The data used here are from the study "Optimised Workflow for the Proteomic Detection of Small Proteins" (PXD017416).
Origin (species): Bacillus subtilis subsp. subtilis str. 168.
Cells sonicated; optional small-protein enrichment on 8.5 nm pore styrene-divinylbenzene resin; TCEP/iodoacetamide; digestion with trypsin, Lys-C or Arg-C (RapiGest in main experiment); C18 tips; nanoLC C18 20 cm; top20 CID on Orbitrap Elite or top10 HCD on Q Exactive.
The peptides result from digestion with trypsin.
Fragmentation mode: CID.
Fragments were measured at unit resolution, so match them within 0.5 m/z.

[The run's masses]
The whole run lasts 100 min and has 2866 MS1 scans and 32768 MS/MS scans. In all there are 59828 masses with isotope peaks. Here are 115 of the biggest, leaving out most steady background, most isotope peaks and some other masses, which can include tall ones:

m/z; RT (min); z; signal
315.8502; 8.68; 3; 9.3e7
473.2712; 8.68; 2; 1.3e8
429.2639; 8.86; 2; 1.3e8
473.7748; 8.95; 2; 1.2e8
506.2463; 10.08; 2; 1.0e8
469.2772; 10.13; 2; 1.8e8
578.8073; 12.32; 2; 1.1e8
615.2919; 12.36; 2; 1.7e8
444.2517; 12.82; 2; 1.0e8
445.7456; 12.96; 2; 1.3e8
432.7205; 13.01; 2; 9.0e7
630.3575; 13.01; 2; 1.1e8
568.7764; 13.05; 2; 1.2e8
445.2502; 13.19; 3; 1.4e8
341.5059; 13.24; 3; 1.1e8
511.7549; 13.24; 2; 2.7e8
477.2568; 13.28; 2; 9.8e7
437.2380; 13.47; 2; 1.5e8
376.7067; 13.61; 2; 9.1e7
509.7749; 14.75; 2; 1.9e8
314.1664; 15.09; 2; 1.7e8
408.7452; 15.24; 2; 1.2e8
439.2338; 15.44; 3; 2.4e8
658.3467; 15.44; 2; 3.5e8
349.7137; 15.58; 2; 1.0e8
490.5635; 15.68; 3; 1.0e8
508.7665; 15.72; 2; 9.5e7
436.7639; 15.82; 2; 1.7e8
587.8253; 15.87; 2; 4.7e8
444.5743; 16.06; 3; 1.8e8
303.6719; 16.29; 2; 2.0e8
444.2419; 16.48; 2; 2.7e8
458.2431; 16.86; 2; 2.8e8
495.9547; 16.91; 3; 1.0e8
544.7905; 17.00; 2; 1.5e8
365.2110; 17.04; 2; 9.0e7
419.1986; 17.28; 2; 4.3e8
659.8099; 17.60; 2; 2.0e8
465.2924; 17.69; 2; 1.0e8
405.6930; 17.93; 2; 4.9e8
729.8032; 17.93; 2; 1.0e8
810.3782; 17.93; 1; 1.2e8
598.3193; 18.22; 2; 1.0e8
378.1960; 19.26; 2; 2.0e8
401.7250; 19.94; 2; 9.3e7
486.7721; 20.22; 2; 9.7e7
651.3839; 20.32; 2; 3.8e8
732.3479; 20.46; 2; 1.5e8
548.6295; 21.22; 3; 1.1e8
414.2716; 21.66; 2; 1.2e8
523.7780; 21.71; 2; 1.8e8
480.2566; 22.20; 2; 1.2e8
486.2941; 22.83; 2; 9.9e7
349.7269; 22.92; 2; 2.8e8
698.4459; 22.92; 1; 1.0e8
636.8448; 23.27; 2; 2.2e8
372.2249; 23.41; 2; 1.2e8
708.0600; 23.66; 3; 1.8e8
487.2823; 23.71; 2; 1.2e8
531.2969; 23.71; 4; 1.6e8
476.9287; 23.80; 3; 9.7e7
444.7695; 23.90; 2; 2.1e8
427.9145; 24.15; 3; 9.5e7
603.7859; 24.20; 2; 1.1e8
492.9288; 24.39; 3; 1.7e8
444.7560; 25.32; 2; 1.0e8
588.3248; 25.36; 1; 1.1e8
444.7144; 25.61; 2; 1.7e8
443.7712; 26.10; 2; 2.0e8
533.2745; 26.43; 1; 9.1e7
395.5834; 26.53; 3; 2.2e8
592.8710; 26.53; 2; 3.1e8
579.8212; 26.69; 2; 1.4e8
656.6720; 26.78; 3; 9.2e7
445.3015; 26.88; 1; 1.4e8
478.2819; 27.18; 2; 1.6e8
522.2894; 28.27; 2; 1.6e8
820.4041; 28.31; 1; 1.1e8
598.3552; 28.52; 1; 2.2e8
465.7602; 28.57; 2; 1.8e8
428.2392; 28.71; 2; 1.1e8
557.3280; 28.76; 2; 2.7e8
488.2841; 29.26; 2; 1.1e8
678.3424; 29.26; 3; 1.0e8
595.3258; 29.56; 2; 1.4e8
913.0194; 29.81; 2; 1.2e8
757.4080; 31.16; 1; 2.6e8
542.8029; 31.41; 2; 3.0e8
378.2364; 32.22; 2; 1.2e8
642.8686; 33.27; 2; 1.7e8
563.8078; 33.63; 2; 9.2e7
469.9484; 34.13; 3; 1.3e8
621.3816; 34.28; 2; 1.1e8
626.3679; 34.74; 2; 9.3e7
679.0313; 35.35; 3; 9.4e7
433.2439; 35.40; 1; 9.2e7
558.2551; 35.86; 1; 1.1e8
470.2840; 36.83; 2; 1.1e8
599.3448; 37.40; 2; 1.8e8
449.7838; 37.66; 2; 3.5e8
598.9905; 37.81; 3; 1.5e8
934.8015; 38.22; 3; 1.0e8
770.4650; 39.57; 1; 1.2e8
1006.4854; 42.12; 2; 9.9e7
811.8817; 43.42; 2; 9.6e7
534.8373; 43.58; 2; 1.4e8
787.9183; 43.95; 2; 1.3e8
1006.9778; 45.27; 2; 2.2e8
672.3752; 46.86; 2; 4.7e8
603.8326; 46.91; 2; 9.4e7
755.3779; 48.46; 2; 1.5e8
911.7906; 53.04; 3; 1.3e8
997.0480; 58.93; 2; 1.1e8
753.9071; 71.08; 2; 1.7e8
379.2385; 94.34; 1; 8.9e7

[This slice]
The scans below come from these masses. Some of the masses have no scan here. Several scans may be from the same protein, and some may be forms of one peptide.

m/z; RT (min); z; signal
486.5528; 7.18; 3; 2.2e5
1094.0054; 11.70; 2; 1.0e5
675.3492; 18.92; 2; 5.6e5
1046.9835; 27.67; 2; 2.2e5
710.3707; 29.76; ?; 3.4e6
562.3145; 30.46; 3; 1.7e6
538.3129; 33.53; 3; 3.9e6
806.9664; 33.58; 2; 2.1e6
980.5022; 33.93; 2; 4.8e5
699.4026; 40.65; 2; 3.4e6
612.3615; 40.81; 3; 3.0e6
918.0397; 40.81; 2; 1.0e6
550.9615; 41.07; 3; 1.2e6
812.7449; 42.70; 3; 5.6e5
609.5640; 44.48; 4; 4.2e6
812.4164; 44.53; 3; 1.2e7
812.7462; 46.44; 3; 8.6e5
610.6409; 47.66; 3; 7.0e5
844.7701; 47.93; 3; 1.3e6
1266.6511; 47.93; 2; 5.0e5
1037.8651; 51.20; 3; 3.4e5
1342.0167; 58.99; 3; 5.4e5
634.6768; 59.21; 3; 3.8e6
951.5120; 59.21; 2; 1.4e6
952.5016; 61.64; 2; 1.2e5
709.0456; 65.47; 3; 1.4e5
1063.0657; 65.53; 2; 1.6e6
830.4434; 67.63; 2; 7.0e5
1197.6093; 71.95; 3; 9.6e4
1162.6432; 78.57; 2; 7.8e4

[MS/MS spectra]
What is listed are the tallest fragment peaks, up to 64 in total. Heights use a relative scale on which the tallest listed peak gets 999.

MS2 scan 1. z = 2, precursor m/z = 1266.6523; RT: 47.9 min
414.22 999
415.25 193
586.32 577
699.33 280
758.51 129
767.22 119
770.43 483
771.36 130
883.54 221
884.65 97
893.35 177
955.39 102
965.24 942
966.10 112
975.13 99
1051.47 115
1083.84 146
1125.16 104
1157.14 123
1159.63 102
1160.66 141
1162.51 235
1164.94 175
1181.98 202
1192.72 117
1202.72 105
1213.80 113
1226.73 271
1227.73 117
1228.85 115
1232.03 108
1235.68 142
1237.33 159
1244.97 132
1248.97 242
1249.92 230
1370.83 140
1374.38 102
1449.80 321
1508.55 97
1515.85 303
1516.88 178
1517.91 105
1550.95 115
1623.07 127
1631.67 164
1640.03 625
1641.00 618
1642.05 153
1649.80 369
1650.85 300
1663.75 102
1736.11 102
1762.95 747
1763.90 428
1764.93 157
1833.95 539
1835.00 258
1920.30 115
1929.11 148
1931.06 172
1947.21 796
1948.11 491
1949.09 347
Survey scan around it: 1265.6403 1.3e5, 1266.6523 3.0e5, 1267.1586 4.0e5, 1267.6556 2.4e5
Candidate: VANFGDSSDLRTGETVIAIGDPLGK - 99%
From: Serine protease Do-like HtrA (htrA, O34358)
Peaks accounted for: 414.22 (y4), 586.32 (y6), 699.33 (y7), 770.43 (y8), 771.36 (y8 M+1), 883.54 (y9), 884.65 (y9 M+1), 893.35 (b9), 965.24 (y19++), 1083.84 (y11), 1162.51 (b11), 1181.98 (y23++), 1370.83 (y14), 1449.80 (b14), 1550.95 (b15), 1631.67 (b16-H2O), 1640.03 (y16), 1641.00 (y16 M+1), 1649.80 (b16), 1650.85 (b16 M+1), 1762.95 (b17), 1763.90 (b17 M+1), 1833.95 (b18), 1835.00 (b18 M+1), 1929.11 (y19), 1947.21 (b19), 1948.11 (b19 M+1)

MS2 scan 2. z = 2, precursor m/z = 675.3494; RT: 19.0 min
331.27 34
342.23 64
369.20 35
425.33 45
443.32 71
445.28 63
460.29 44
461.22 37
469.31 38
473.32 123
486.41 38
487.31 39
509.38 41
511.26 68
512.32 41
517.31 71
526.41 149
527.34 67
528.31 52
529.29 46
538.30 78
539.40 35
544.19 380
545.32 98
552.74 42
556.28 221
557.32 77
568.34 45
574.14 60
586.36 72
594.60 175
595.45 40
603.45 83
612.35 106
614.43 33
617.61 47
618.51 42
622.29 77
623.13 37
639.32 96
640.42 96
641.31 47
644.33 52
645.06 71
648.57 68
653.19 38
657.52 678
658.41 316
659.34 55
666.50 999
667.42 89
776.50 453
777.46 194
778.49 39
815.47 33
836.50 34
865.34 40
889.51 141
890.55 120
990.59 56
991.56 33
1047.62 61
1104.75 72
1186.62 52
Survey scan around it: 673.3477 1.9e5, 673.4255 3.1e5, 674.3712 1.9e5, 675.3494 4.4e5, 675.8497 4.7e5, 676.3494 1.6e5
Candidate: SGTGGTITGTGEALK - 99%
From: Probable cysteine synthase (ytkP, O34476)
Peaks accounted for: 331.27 (y3), 342.23 (b5-H2O), 460.29 (y4), 517.31 (y5), 544.19 (y12-H2O++), 556.28 (b7-H2O), 557.32 (b7-H2O M+1), 594.60 (y13-H2O++), 603.45 (y13++), 657.52 (b8-H2O or y7-H2O), 666.50 (precursor-H2O++), 776.50 (y8), 777.46 (y8 M+1), 815.47 (b10-H2O), 889.51 (y9), 990.59 (y10), 1047.62 (y11), 1104.75 (y12)

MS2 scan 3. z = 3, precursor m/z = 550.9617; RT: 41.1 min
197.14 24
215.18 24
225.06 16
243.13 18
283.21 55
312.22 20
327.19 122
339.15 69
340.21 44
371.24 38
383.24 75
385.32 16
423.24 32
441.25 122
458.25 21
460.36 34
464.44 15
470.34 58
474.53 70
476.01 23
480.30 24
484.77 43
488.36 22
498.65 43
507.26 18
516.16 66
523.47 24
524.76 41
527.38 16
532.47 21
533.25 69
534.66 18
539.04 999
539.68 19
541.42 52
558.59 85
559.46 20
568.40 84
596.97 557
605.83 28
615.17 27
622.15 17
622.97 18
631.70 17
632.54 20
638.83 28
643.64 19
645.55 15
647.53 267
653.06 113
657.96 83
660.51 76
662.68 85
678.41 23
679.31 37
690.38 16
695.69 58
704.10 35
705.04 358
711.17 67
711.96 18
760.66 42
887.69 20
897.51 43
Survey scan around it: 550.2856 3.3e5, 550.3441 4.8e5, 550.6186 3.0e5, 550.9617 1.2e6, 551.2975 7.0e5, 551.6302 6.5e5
Candidate: EIDTGSELRNILYK - 99%
From: Serine protease Do-like HtrA (htrA, O34358)
Peaks accounted for: 215.18 (a2), 441.25 (b4-H2O), 460.36 (y7++), 516.16 (b5), 558.59 (b10++), 568.40 (y9++), 596.97 (y10++), 647.53 (y11++), 705.04 (y12++)

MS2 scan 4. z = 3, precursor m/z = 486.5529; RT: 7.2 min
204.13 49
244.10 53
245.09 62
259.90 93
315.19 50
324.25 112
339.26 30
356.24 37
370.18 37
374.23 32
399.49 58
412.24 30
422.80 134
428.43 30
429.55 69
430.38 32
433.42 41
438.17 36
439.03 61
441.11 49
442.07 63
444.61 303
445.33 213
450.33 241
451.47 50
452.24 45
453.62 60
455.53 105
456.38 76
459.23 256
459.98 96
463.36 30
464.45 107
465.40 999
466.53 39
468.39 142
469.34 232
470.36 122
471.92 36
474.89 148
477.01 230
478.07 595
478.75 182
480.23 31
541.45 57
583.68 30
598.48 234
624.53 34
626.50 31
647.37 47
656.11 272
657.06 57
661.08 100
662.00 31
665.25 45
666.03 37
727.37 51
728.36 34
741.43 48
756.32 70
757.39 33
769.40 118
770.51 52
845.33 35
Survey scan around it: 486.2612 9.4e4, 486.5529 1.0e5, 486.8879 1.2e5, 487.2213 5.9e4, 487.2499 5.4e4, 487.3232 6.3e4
Candidate: M[Oxidation]DNYRDENRTK - 98%
From: Serine protease Do-like HtrA (htrA, O34358)
Peaks accounted for: 245.09 (b2-H2O), 259.90 (y4++), 324.25 (y5++), 459.98 (y7++), 541.45 (y8++), 598.48 (y9++), 656.11 (y10++ or b10++)

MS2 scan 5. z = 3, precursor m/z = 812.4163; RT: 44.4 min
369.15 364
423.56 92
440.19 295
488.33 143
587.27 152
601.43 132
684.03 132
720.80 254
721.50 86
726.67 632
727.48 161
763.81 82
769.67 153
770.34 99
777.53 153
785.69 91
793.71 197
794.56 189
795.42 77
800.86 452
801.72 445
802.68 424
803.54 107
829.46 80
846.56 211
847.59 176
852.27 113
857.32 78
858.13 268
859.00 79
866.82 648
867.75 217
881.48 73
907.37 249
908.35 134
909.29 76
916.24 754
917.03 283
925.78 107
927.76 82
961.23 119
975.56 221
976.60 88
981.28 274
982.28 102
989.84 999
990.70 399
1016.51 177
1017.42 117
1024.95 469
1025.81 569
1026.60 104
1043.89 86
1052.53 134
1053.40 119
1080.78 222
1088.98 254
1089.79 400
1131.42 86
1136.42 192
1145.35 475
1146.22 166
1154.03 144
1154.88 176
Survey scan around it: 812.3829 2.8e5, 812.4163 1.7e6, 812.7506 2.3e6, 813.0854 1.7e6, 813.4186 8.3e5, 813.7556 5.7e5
Candidate: EEQAFVEGRVTTLENMIRNAK - 99%
From: Transcription elongation factor GreA (greA, P80240)
Peaks accounted for: 369.15 (b3-H2O), 440.19 (b4-H2O), 488.33 (y4), 587.27 (b5-H2O), 601.43 (y5), 684.03 (y18+++), 726.67 (y19+++), 769.67 (y20+++), 829.46 (y7-NH3), 846.56 (y7), 857.32 (y15-H2O++), 866.82 (y15++), 916.24 (y16++), 975.56 (y8), 976.60 (y8 M+1), 989.84 (y17++), 1024.95 (y18++), 1052.53 (b18++), 1145.35 (b20++), 1154.03 (y20++)

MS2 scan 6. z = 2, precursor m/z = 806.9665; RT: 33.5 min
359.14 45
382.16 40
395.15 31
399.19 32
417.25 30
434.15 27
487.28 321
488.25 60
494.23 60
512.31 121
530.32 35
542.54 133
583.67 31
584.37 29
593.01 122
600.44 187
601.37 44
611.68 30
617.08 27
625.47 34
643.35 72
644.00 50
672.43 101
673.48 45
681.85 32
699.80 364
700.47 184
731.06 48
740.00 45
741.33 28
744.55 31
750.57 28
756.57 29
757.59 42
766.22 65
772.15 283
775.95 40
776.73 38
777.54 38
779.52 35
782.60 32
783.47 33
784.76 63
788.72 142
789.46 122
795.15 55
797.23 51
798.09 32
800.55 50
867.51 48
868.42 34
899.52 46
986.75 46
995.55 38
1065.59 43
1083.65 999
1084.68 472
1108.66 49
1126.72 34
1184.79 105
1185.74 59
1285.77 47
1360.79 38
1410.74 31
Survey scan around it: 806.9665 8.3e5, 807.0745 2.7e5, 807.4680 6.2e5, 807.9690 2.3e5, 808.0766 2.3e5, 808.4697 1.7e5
Candidate: VDITTPSVTVIPRSK - 99%
From: Flagellar motor switch phosphatase FliY (fliY, P24073)
Peaks accounted for: 487.28 (y4), 488.25 (y4 M+1), 512.31 (b5-H2O), 530.32 (b5), 542.54 (y10++), 593.01 (y11++), 600.44 (y5), 601.37 (y5 M+1), 699.80 (y13++), 757.59 (y14++), 782.60 (y7-H2O), 783.47 (y7-NH3), 800.55 (y7), 899.52 (y8), 986.75 (y9), 995.55 (b10-H2O), 1065.59 (y10-H2O), 1083.65 (y10), 1084.68 (y10 M+1), 1108.66 (b11-H2O), 1126.72 (b11), 1184.79 (y11), 1185.74 (y11 M+1), 1285.77 (y12)

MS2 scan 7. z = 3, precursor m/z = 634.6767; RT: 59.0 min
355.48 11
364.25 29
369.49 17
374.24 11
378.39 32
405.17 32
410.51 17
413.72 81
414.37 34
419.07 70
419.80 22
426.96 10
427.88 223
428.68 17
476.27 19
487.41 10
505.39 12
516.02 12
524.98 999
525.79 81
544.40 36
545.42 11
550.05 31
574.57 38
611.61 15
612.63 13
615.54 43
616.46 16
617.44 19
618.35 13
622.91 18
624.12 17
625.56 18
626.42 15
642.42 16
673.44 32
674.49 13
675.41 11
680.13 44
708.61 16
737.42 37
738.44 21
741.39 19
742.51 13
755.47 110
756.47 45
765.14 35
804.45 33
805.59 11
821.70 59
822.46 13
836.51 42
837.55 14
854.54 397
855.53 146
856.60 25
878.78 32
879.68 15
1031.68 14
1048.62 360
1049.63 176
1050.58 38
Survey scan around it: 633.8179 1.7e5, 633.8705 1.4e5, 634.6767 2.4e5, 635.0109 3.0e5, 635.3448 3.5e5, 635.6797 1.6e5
Candidate: ELRDQLVPFMEGLLNK - 99%
From: UTP--glucose-1-phosphate uridylyltransferase (gtaB, Q05852)
Peaks accounted for: 378.39 (b6++), 427.88 (b7++), 524.98 (y9++), 544.40 (y5), 545.42 (y5 M+1), 550.05 (b9++), 574.57 (y10++), 615.54 (b10++), 673.44 (y6), 674.49 (y6 M+1), 680.13 (b11++), 737.42 (b6-H2O), 755.47 (b6), 756.47 (b6 M+1), 765.14 (b13++), 804.45 (y7), 805.59 (y7 M+1), 836.51 (b7-H2O), 837.55 (b7-H2O M+1), 854.54 (b7), 855.53 (b7 M+1), 1048.62 (y9), 1049.63 (y9 M+1)

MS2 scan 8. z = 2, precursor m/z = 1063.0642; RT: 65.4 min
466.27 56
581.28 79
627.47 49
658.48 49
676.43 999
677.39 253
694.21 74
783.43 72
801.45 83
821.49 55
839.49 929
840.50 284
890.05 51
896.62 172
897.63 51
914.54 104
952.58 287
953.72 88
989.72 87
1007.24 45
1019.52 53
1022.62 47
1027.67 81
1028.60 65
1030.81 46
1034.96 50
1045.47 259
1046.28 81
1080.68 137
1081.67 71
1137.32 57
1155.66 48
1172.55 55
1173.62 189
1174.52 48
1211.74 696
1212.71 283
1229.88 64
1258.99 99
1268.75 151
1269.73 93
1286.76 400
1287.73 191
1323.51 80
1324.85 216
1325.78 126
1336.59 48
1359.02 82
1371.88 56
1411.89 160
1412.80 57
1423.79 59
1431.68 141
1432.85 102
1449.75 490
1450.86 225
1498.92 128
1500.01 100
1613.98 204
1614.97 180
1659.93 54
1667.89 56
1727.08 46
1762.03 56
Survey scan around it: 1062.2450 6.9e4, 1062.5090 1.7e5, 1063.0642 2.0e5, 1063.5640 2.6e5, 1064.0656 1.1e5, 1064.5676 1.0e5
Candidate: VGELIDSSIMQLYPLTFAK - 99%
From: Flagellar motor switch phosphatase FliY (fliY, P24073)
Peaks accounted for: 466.27 (y4), 627.47 (b6), 658.48 (y6-H2O), 676.43 (y6), 677.39 (y6 M+1), 783.43 (b8-H2O), 801.45 (b8), 821.49 (y7-H2O), 839.49 (y7), 840.50 (y7 M+1), 896.62 (b9-H2O), 897.63 (b9-H2O M+1), 914.54 (b9), 952.58 (y8), 953.72 (y8 M+1), 1027.67 (b10-H2O), 1045.47 (b10), 1046.28 (b10 M+1), 1080.68 (y9), 1081.67 (y9 M+1), 1155.66 (b11-H2O), 1173.62 (b11), 1174.52 (b11 M+1), 1211.74 (y10), 1212.71 (y10 M+1), 1268.75 (b12-H2O), 1286.76 (b12), 1287.73 (b12 M+1), 1324.85 (y11), 1325.78 (y11 M+1), 1411.89 (y12), 1412.80 (y12 M+1), 1449.75 (b13), 1450.86 (b13 M+1), 1498.92 (y13), 1500.01 (y13 M+1), 1613.98 (y14), 1614.97 (y14 M+1), 1659.93 (b15), 1727.08 (y15)

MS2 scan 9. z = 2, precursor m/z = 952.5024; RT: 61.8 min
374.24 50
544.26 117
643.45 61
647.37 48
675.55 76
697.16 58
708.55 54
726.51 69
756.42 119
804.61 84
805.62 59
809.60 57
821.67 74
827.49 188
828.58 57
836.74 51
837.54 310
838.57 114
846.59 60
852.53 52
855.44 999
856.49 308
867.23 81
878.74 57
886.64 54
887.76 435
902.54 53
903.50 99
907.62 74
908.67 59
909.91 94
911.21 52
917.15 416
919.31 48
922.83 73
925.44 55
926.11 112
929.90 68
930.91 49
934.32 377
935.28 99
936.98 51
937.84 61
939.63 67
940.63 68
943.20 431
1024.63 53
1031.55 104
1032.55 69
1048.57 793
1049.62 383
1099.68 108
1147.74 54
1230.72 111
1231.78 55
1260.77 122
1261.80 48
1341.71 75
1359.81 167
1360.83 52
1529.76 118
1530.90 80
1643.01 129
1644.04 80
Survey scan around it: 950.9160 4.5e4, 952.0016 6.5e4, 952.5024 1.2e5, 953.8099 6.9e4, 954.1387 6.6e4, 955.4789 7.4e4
Candidate: ELRDQ[Deamidated]LVPFMEGLLNK at M+1 - 90%
From: UTP--glucose-1-phosphate uridylyltransferase (gtaB, Q05852)
Peaks accounted for: 374.24 (y3), 544.26 (y5), 643.45 (b5), 756.42 (b6), 804.61 (y7), 827.49 (a7), 837.54 (b7-H2O), 855.44 (b7), 856.49 (b7 M+1), 887.76 (y15++), 943.20 (precursor-H2O++), 1031.55 (y9-NH3), 1032.55 (y9-NH3 M+1), 1048.57 (y9), 1049.62 (y9 M+1), 1099.68 (b9), 1147.74 (y10), 1230.72 (b10), 1231.78 (b10 M+1), 1260.77 (y11), 1261.80 (y11 M+1), 1341.71 (b11-H2O), 1359.81 (b11), 1360.83 (b11 M+1), 1529.76 (b13), 1530.90 (b13 M+1), 1643.01 (b14)

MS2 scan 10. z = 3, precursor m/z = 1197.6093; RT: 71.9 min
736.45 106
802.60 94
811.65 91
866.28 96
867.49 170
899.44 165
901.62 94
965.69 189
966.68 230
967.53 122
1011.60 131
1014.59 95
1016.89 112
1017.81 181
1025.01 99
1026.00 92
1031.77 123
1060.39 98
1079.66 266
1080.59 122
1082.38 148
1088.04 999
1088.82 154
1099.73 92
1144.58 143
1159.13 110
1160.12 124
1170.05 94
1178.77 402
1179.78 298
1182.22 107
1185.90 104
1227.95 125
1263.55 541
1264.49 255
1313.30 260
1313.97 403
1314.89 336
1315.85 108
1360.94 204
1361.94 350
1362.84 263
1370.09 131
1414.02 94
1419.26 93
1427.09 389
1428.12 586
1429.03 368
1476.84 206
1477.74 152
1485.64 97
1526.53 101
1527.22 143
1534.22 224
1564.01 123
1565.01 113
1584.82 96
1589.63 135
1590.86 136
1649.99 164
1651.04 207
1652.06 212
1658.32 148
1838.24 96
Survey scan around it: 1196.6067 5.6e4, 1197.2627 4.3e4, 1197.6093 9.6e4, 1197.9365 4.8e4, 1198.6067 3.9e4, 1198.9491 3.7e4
Candidate: VSLYDGTEVTAKLVGSDSLTDLAVLQ[Deamidated]ISDDHVTK - 45% or VSLYDGTEVTAKLVGSDSLTDLAVLQISDDHVTK at M+1 - 15% or another sequence or form - 40%
The 1 Da shift has two readings: isotope or deamidation.
From: Serine protease Do-like HtrA (htrA, O34358), if the peptide is right
Peaks accounted for, assuming the first: 736.45 (b7), 1263.55 (y24++), 1313.97 (y25++), 1428.12 (y27++), 1476.84 (b14), 1477.74 (b14 M+1)

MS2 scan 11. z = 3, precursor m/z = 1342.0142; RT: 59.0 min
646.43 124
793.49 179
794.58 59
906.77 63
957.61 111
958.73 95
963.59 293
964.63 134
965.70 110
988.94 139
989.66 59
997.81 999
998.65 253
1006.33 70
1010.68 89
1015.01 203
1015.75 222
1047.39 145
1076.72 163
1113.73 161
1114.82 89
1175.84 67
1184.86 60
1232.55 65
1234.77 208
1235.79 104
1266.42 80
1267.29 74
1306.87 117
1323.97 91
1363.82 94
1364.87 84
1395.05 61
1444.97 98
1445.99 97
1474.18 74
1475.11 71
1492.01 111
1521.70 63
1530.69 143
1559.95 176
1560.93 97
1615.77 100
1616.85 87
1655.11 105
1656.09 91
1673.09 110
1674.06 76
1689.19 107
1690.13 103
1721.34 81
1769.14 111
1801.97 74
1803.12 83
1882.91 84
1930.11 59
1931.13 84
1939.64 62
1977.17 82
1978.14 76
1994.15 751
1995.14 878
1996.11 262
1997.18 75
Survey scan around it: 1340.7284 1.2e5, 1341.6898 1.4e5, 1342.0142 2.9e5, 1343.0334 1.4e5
Candidate: GQIERPYIGVSMLDLEQVPQNYQ[Deamidated]EGTLGLFGSQLNK at M+1 - 75% or GQ[Deamidated]IERPYIGVSMLDLEQVPQNYQEGTLGLFGSQLNK at M+1 - 15%
From: Serine protease Do-like HtrA (htrA, O34358)
Peaks accounted for, assuming the first: 646.43 (y6), 793.49 (y7), 794.58 (y7 M+1), 906.77 (y8), 957.61 (b8), 963.59 (y9), 964.63 (y9 M+1), 997.81 (y18++), 1006.33 (b18-H2O++), 1015.01 (b18++), 1076.72 (y10), 1113.73 (b10), 1114.82 (b10 M+1), 1175.84 (b21-H2O++), 1184.86 (b21++), 1232.55 (y22++), 1234.77 (y12), 1235.79 (y12 M+1), 1266.42 (b22++), 1363.82 (y13), 1364.87 (y13 M+1), 1444.97 (b13), 1445.99 (b13 M+1), 1474.18 (b26++), 1530.69 (b27++), 1559.95 (b14), 1560.93 (b14 M+1), 1615.77 (b29++), 1673.09 (b15), 1674.06 (b15 M+1), 1801.97 (b16), 1803.12 (b16 M+1), 1930.11 (b17)

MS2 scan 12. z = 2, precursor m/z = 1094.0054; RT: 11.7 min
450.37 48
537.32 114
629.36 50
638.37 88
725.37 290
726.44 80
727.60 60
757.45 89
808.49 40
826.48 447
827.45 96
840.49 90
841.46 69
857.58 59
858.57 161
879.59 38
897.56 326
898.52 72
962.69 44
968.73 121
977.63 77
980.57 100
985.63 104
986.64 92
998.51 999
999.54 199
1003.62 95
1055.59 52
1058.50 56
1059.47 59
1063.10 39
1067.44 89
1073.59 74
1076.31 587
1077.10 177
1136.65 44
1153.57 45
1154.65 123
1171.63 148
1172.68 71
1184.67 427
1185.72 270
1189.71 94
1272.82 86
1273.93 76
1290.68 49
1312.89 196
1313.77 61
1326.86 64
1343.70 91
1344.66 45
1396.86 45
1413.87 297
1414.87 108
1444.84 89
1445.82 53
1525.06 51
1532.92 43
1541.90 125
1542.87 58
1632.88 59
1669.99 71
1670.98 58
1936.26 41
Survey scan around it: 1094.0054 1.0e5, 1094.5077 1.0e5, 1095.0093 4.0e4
Candidate: QSSSQQQTQSVTATSTSSESK - 99%
From: Serine protease Do-like HtrA (htrA, O34358)
Peaks accounted for: 450.37 (y4), 537.32 (y5), 629.36 (b6-NH3), 638.37 (y6), 725.37 (y7), 726.44 (y7 M+1), 757.45 (b7-NH3), 808.49 (y8-H2O), 826.48 (y8), 827.45 (y8 M+1), 857.58 (b8-H2O), 858.57 (b8-NH3), 879.59 (y9-H2O), 897.56 (y9), 898.52 (y9 M+1), 980.57 (y10-H2O), 985.63 (b9-H2O), 998.51 (y10), 999.54 (y10 M+1), 1003.62 (b9), 1073.59 (b10-NH3), 1171.63 (b11-H2O), 1184.67 (y12), 1185.72 (y12 M+1), 1189.71 (b11), 1272.82 (b12-H2O), 1273.93 (b12-H2O M+1), 1290.68 (b12), 1312.89 (y13), 1313.77 (y13 M+1), 1343.70 (b13-H2O), 1396.86 (y14-NH3), 1413.87 (y14), 1414.87 (y14 M+1), 1444.84 (b14-H2O), 1532.92 (b15-NH3), 1541.90 (y15), 1542.87 (y15 M+1), 1632.88 (b16-H2O), 1669.99 (y16), 1670.98 (y16 M+1)

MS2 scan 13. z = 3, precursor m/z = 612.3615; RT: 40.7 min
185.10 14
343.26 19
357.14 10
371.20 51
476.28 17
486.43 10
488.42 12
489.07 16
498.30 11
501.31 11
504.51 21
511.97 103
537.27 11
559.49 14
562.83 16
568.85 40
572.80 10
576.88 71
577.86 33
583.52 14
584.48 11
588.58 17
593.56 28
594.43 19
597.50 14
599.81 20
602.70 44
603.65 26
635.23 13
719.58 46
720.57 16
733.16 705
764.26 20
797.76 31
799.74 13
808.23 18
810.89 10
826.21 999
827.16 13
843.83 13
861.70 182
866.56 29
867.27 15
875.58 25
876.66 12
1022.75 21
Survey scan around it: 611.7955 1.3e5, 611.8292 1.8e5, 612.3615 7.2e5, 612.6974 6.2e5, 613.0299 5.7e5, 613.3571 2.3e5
Candidate: LAGEPVDILVNQRIVAK - 90%
From: Flagellar motor switch phosphatase FliY (fliY, P24073)
Peaks accounted for: 371.20 (b4), 504.51 (b10++), 511.97 (y9-H2O++), 733.16 (y13++), 797.76 (y14++), 826.21 (y15++), 861.70 (y16++)

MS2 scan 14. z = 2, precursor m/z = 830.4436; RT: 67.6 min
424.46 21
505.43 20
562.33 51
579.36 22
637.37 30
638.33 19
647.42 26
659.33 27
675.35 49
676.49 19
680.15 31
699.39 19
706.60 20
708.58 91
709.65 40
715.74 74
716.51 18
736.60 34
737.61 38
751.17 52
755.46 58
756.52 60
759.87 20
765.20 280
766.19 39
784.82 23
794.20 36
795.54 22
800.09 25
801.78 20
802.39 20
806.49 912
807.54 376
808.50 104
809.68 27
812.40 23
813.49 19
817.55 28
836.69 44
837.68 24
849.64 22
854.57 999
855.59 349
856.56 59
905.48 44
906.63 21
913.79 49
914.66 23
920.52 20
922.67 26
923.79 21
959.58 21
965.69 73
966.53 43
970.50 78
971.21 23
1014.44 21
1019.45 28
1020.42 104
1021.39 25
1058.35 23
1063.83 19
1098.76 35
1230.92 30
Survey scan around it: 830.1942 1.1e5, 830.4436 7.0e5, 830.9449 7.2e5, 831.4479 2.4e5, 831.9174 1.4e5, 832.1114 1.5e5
Against scan 7, this peptide measures about 242.14 Da lighter. Recurring here: that scan's b6, b7 and b13++. Shifted by that mass: that scan's y7 to 562.33 (y5 here), y9 to 806.49 (y7 here).
Candidate: ELRDQLVPFMEGLL - 99%
From: UTP--glucose-1-phosphate uridylyltransferase (gtaB, Q05852)
Peaks accounted for: 562.33 (y5), 708.58 (b12++), 755.46 (b6), 765.20 (b13++), 806.49 (y7), 807.54 (y7 M+1), 854.57 (b7), 855.59 (b7 M+1), 905.48 (y8), 906.63 (y8 M+1), 1098.76 (b9)

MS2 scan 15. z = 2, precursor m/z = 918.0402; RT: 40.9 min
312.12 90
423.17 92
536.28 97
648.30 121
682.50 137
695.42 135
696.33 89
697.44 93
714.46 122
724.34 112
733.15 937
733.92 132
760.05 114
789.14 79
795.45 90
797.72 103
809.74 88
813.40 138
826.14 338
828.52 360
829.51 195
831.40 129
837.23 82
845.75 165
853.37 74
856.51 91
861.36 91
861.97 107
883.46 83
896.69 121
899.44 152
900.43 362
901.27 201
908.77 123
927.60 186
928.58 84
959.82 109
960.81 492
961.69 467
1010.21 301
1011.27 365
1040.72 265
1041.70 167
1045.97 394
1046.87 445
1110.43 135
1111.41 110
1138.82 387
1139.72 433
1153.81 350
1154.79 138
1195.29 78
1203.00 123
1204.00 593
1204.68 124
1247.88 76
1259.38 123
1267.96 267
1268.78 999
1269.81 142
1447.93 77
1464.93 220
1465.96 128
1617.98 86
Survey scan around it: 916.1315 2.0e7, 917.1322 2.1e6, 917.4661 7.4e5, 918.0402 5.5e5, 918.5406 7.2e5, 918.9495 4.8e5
The same neutral mass as scan 13, in a different charge state and at about the same time. The peaks in common include scan 13's y13++, y14++ and y15++.
Candidate: LAGEPVDILVNQRIVAK - 99%
From: Flagellar motor switch phosphatase FliY (fliY, P24073)
Peaks accounted for: 682.50 (b7), 697.44 (y6-NH3), 714.46 (y6), 733.15 (y13++), 760.05 (b14++), 795.45 (b8), 797.72 (y14++), 809.74 (b15++), 826.14 (y15++), 828.52 (y7), 829.51 (y7 M+1), 927.60 (y8), 928.58 (y8 M+1), 1040.72 (y9), 1041.70 (y9 M+1), 1153.81 (y10), 1154.79 (y10 M+1), 1268.78 (y11), 1269.81 (y11 M+1), 1447.93 (y13-NH3), 1464.93 (y13), 1465.96 (y13 M+1), 1617.98 (b15)

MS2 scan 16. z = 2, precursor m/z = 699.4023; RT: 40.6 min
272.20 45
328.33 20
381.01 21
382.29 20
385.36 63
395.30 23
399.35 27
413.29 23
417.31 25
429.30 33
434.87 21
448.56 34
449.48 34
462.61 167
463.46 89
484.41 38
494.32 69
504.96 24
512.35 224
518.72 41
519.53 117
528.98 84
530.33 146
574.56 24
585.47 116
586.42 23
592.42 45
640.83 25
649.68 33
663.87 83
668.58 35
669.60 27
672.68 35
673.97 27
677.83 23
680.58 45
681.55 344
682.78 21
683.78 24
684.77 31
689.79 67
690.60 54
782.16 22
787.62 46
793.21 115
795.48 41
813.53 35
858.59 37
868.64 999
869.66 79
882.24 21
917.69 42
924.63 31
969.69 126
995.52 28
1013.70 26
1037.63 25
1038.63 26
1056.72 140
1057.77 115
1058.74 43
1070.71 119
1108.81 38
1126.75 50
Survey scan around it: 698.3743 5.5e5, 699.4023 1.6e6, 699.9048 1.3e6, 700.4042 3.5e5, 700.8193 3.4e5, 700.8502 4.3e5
Compared with scan 6, the neutral mass is about 215.13 Da lighter. The peaks in common include that scan's b5 and b11. Moved by the same mass, divided by the ion's charge: that scan's y4 to 272.20 (y2 here), y5 to 385.36 (y3 here), y7 to 585.47 (y5 here), y10 to 868.64 (y8 here), y10++ to 434.87 (y8++ here).
Candidate: VDITTPSVTVIPR - 99%
From: Flagellar motor switch phosphatase FliY (fliY, P24073)
Peaks accounted for: 272.20 (y2), 328.33 (b3), 385.36 (y3), 429.30 (b4), 434.87 (y8++), 484.41 (y4), 512.35 (b5-H2O), 530.33 (b5), 585.47 (y5), 586.42 (y5 M+1), 592.42 (y11++), 795.48 (b8-H2O), 813.53 (b8), 868.64 (y8), 869.66 (y8 M+1), 969.69 (y9), 1013.70 (b10), 1070.71 (y10), 1108.81 (b11-H2O), 1126.75 (b11)

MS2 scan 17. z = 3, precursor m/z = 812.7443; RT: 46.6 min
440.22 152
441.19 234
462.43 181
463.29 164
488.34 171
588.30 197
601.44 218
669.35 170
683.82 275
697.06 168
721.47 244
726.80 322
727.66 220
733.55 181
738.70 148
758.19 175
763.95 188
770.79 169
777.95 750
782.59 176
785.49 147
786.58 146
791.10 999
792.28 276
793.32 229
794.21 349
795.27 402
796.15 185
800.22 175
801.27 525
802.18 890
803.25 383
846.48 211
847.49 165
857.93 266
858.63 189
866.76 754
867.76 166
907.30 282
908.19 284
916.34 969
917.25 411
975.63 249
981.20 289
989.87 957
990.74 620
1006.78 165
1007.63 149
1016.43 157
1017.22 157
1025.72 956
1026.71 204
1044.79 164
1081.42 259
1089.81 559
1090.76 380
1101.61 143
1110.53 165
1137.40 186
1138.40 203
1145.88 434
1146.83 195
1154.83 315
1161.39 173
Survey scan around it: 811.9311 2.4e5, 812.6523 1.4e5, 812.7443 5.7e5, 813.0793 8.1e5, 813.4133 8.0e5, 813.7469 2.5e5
Candidate: EEQAFVEGR[Deamidated]VTTLENMIRNAK - 30% or EEQAFVEGRVTTLEN[Deamidated]MIRNAK - 10% or EEQAFVEGRVTTLENMIRN[Deamidated]AK - 5% or another sequence or form - 55%
Too few site-determining ions to place the modification firmly.
From: Transcription elongation factor GreA (greA, P80240), if the peptide is right
Peaks accounted for, assuming the first: 440.22 (b4-H2O), 441.19 (b4-NH3), 488.34 (y4), 588.30 (b5-NH3), 601.44 (y5), 726.80 (y19+++), 846.48 (y7), 866.76 (y15++), 916.34 (y16++), 975.63 (y8), 989.87 (y17++), 1025.72 (y18++), 1089.81 (y19++), 1145.88 (b20++)

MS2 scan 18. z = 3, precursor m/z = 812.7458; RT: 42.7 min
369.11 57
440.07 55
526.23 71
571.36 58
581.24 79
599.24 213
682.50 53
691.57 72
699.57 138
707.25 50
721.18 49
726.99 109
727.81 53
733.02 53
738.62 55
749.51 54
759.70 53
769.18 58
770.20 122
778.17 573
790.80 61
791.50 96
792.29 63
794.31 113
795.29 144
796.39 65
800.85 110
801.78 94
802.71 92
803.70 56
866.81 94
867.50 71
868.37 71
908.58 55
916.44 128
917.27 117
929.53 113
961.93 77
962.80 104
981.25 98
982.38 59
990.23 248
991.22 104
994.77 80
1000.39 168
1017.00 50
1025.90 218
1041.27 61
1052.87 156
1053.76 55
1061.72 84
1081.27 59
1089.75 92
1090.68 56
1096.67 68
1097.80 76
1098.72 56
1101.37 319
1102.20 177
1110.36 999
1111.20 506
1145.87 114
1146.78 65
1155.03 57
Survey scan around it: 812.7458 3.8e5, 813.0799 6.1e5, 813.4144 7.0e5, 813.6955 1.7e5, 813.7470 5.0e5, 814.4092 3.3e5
Against scan 5, this peptide measures about 0.99 Da heavier. Recurring here: scan 5's b18++, y15++, y16++, y17++ and y19+++.
Candidate: EEQAFVEGRVTTLENMIRN[Deamidated]AK - 70% or EEQAFVEGRVTTLEN[Deamidated]MIRNAK - 15% or another sequence or form - 15%
Too few site-determining ions to place the modification firmly.
From: Transcription elongation factor GreA (greA, P80240)
Peaks accounted for, assuming the first: 369.11 (b3-H2O), 726.99 (y19+++), 795.29 (b14++), 866.81 (y15++), 916.44 (y16++), 981.25 (y17-H2O++), 990.23 (y17++), 1025.90 (y18++), 1052.87 (b18++), 1089.75 (y19++ or y9), 1101.37 (b19-H2O++), 1110.36 (b19++)

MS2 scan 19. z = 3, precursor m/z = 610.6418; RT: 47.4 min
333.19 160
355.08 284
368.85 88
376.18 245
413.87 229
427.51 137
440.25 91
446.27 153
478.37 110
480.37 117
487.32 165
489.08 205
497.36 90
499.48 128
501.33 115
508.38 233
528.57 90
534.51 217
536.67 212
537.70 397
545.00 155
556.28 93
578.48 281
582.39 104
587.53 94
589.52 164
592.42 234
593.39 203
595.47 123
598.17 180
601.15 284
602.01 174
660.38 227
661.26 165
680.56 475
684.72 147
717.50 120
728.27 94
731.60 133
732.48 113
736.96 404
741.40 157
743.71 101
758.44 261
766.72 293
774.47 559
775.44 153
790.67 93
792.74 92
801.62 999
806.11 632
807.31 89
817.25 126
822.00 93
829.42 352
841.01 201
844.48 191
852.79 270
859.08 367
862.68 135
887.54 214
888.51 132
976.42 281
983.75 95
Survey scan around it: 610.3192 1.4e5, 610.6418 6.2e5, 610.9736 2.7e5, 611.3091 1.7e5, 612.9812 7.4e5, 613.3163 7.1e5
Candidate: LN[Deamidated]EIQRVFAYDFEGK - 80% or LNEIQ[Deamidated]RVFAYDFEGK - 5%
Too few site-determining ions to place the modification firmly.
From: UTP--glucose-1-phosphate uridylyltransferase (gtaB, Q05852)
Peaks accounted for, assuming the first: 333.19 (y3), 480.37 (y4), 489.08 (y8++), 501.33 (b8++), 595.47 (y5), 680.56 (y11++), 736.96 (y12++), 758.44 (y6), 801.62 (y13++), 829.42 (y7), 859.08 (y14++), 976.42 (y8)

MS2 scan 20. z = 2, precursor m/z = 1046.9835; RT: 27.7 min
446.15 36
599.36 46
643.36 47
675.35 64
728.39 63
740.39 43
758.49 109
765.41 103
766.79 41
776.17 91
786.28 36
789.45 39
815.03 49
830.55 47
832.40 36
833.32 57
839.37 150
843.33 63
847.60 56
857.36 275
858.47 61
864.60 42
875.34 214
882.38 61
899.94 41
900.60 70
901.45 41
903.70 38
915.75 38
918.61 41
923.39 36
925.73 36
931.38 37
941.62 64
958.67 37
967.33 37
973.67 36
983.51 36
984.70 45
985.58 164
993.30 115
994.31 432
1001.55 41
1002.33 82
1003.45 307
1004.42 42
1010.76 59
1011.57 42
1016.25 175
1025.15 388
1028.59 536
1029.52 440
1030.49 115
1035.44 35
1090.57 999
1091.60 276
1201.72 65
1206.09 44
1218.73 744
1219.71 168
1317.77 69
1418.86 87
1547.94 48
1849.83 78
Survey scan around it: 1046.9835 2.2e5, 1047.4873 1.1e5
Candidate: SAEEEETVQPEVTYEQPK - 99%
From: Flagellar motor switch phosphatase FliY (fliY, P24073)
Peaks accounted for: 675.35 (b6), 758.49 (b7-H2O), 765.41 (y6), 776.17 (b7), 839.37 (y14++), 857.36 (b8-H2O), 858.47 (b8-H2O M+1), 864.60 (y7), 875.34 (b8), 903.70 (y15++), 985.58 (b9-H2O), 993.30 (y8), 1003.45 (b9), 1004.42 (b9 M+1), 1090.57 (y9), 1091.60 (y9 M+1), 1218.73 (y10), 1219.71 (y10 M+1), 1317.77 (y11), 1418.86 (y12), 1547.94 (y13), 1849.83 (b16)

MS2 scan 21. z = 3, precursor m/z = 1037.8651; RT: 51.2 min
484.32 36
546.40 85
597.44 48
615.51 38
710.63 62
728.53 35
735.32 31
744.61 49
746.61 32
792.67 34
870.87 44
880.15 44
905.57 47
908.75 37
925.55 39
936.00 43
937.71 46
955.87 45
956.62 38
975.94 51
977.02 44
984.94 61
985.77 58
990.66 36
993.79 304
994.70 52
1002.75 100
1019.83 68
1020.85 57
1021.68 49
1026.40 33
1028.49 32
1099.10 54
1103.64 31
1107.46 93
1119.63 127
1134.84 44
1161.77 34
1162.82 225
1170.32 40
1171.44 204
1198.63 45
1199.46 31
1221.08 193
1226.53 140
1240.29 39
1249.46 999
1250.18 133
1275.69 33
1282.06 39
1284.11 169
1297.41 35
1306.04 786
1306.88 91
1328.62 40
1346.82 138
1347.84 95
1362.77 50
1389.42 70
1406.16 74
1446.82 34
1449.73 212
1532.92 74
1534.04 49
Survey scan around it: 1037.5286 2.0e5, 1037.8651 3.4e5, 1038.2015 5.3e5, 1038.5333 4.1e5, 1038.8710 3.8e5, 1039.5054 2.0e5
Candidate: TLSSIIGVQQVPEEETHRYGIIDPLTSE - 90%
From: UTP--glucose-1-phosphate uridylyltransferase (gtaB, Q05852)
Peaks accounted for: 484.32 (b5-H2O), 546.40 (y5), 597.44 (b6-H2O), 615.51 (b6), 993.79 (y17++), 1002.75 (b18++), 1107.46 (y10), 1171.44 (y20++), 1221.08 (y21++), 1226.53 (b22++), 1249.46 (y22++), 1284.11 (b23++), 1306.04 (y23++)

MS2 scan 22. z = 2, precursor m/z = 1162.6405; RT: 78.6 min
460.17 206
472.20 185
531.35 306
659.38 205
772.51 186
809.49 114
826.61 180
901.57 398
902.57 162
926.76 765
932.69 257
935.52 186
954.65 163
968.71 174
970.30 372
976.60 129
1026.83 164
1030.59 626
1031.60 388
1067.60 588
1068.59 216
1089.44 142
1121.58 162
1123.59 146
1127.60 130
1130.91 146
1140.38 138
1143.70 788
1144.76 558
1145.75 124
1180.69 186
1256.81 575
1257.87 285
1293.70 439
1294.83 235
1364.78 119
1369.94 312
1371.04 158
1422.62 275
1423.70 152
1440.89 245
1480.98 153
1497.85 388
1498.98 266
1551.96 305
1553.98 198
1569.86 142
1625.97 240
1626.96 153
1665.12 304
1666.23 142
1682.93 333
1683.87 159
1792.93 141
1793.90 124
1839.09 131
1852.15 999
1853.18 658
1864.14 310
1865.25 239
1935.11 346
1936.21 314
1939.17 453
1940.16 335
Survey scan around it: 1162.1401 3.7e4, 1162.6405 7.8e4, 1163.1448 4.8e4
Candidate: WLSFFSGKVQLELTGRGIER at M+1 - 60% or PSEIPGVEQMIGLFINTIPIR - 10% or another sequence or form - 30%
The fragments do not clearly separate these candidates.
From: Uncharacterized protein YqfD (yqfD, P54469), if the peptide is right
Peaks accounted for, assuming the first: 901.57 (y8), 902.57 (y8 M+1), 935.52 (b8-H2O), 1030.59 (y9), 1031.60 (y9 M+1), 1143.70 (y10), 1144.76 (y10 M+1), 1180.69 (b10), 1293.70 (b11), 1294.83 (b11 M+1), 1422.62 (b12), 1423.70 (b12 M+1), 1480.98 (y13-H2O), 1625.97 (y15-NH3), 1626.96 (y15-NH3 M+1)

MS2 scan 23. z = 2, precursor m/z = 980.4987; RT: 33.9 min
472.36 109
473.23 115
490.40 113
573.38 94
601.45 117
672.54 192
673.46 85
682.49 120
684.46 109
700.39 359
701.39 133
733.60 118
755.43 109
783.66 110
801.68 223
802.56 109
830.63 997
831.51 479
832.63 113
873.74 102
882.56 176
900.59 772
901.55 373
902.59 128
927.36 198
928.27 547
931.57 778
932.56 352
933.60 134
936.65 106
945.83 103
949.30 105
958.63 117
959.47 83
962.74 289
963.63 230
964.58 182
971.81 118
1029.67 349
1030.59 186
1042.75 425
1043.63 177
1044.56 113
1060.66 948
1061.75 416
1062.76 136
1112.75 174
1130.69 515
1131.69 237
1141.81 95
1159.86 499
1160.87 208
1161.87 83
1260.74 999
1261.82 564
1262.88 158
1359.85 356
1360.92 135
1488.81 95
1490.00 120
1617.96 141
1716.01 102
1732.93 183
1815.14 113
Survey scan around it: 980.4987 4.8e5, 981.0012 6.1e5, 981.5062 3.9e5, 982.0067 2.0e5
Candidate: KVDEEVTVQ[Deamidated]TPGGEMLVK - 98%
From: Transcription elongation factor GreA (greA, P80240)
Peaks accounted for: 472.36 (b4), 490.40 (y4), 573.38 (a5), 601.45 (b5), 672.54 (a6), 682.49 (b6-H2O), 700.39 (b6), 701.39 (b6 M+1), 733.60 (y7), 801.68 (b15++ or b7), 830.63 (y8), 831.51 (y8 M+1), 882.56 (b8-H2O), 900.59 (b8), 901.55 (b8 M+1), 931.57 (y9), 932.56 (y9 M+1), 971.81 (precursor-H2O++), 1029.67 (b9), 1030.59 (b9 M+1), 1060.66 (y10), 1061.75 (y10 M+1), 1112.75 (b10-H2O), 1130.69 (b10), 1131.69 (b10 M+1), 1159.86 (y11), 1160.87 (y11 M+1), 1260.74 (y12), 1261.82 (y12 M+1), 1359.85 (y13), 1360.92 (y13 M+1), 1488.81 (y14), 1617.96 (y15), 1732.93 (y16)

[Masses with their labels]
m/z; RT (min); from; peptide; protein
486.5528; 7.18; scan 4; M[Oxidation]DNYRDENRTK; htrA
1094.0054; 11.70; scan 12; QSSSQQQTQSVTATSTSSESK; htrA
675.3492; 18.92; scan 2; SGTGGTITGTGEALK; ytkP
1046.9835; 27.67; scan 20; SAEEEETVQPEVTYEQPK; fliY
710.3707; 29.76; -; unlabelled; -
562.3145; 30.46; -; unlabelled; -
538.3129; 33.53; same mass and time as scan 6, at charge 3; VDITTPSVTVIPRSK; fliY
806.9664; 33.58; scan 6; VDITTPSVTVIPRSK; fliY
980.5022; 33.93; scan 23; KVDEEVTVQ[Deamidated]TPGGEMLVK; greA
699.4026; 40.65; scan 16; VDITTPSVTVIPR; fliY
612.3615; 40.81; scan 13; LAGEPVDILVNQRIVAK; fliY
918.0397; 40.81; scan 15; LAGEPVDILVNQRIVAK; fliY
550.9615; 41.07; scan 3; EIDTGSELRNILYK; htrA
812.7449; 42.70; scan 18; EEQAFVEGRVTTLENMIRN[Deamidated]AK (site uncertain); greA
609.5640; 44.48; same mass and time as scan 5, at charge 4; EEQAFVEGRVTTLENMIRNAK; greA
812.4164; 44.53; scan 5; EEQAFVEGRVTTLENMIRNAK; greA
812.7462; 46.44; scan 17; EEQAFVEGR[Deamidated]VTTLENMIRNAK (only a guess); greA, if the peptide is right
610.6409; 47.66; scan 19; LN[Deamidated]EIQRVFAYDFEGK (site uncertain); gtaB
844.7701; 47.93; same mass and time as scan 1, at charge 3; VANFGDSSDLRTGETVIAIGDPLGK; htrA
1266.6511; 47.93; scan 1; VANFGDSSDLRTGETVIAIGDPLGK; htrA
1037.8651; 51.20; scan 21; TLSSIIGVQQVPEEETHRYGIIDPLTSE; gtaB
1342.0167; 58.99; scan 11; GQIERPYIGVSMLDLEQVPQNYQ[Deamidated]EGTLGLFGSQLNK at M+1 (uncertain); htrA
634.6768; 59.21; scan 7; ELRDQLVPFMEGLLNK; gtaB
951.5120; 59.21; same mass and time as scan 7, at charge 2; ELRDQLVPFMEGLLNK; gtaB
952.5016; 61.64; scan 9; ELRDQ[Deamidated]LVPFMEGLLNK at M+1; gtaB
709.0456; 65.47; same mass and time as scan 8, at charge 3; VGELIDSSIMQLYPLTFAK; fliY
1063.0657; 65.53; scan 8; VGELIDSSIMQLYPLTFAK; fliY
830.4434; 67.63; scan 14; ELRDQLVPFMEGLL; gtaB
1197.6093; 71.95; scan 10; VSLYDGTEVTAKLVGSDSLTDLAVLQ[Deamidated]ISDDHVTK (only a guess); htrA, if the peptide is right
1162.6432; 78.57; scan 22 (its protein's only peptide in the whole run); WLSFFSGKVQLELTGRGIER at M+1 (uncertain); yqfD, if the peptide is right (rests on one peptide)

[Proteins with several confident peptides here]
- Scans 1, 3, 4, 11 and 12: 5 peptides of Serine protease Do-like HtrA (htrA, O34358). These scans cover residues 1-11, 81-101, 223-247, 337-372 and 403-416 of its 449 residues. Scan 10 may belong here too.
- Scans 5, 18 and 23: 2 peptides of Transcription elongation factor GreA (greA, P80240). These scans cover residues 56-76 and 135-152 of its 157 residues. Scan 17 may belong here too.
- Scans 6, 8, 13, 15, 16 and 20: 5 peptides of Flagellar motor switch phosphatase FliY (fliY, P24073). These scans cover residues 64-78, 197-215, 226-243 and 334-350 of its 378 residues.
- Scans 7, 9, 14, 19 and 21: 4 peptides of UTP--glucose-1-phosphate uridylyltransferase (gtaB, Q05852). These scans cover residues 152-179, 237-251 and 274-289 of its 292 residues.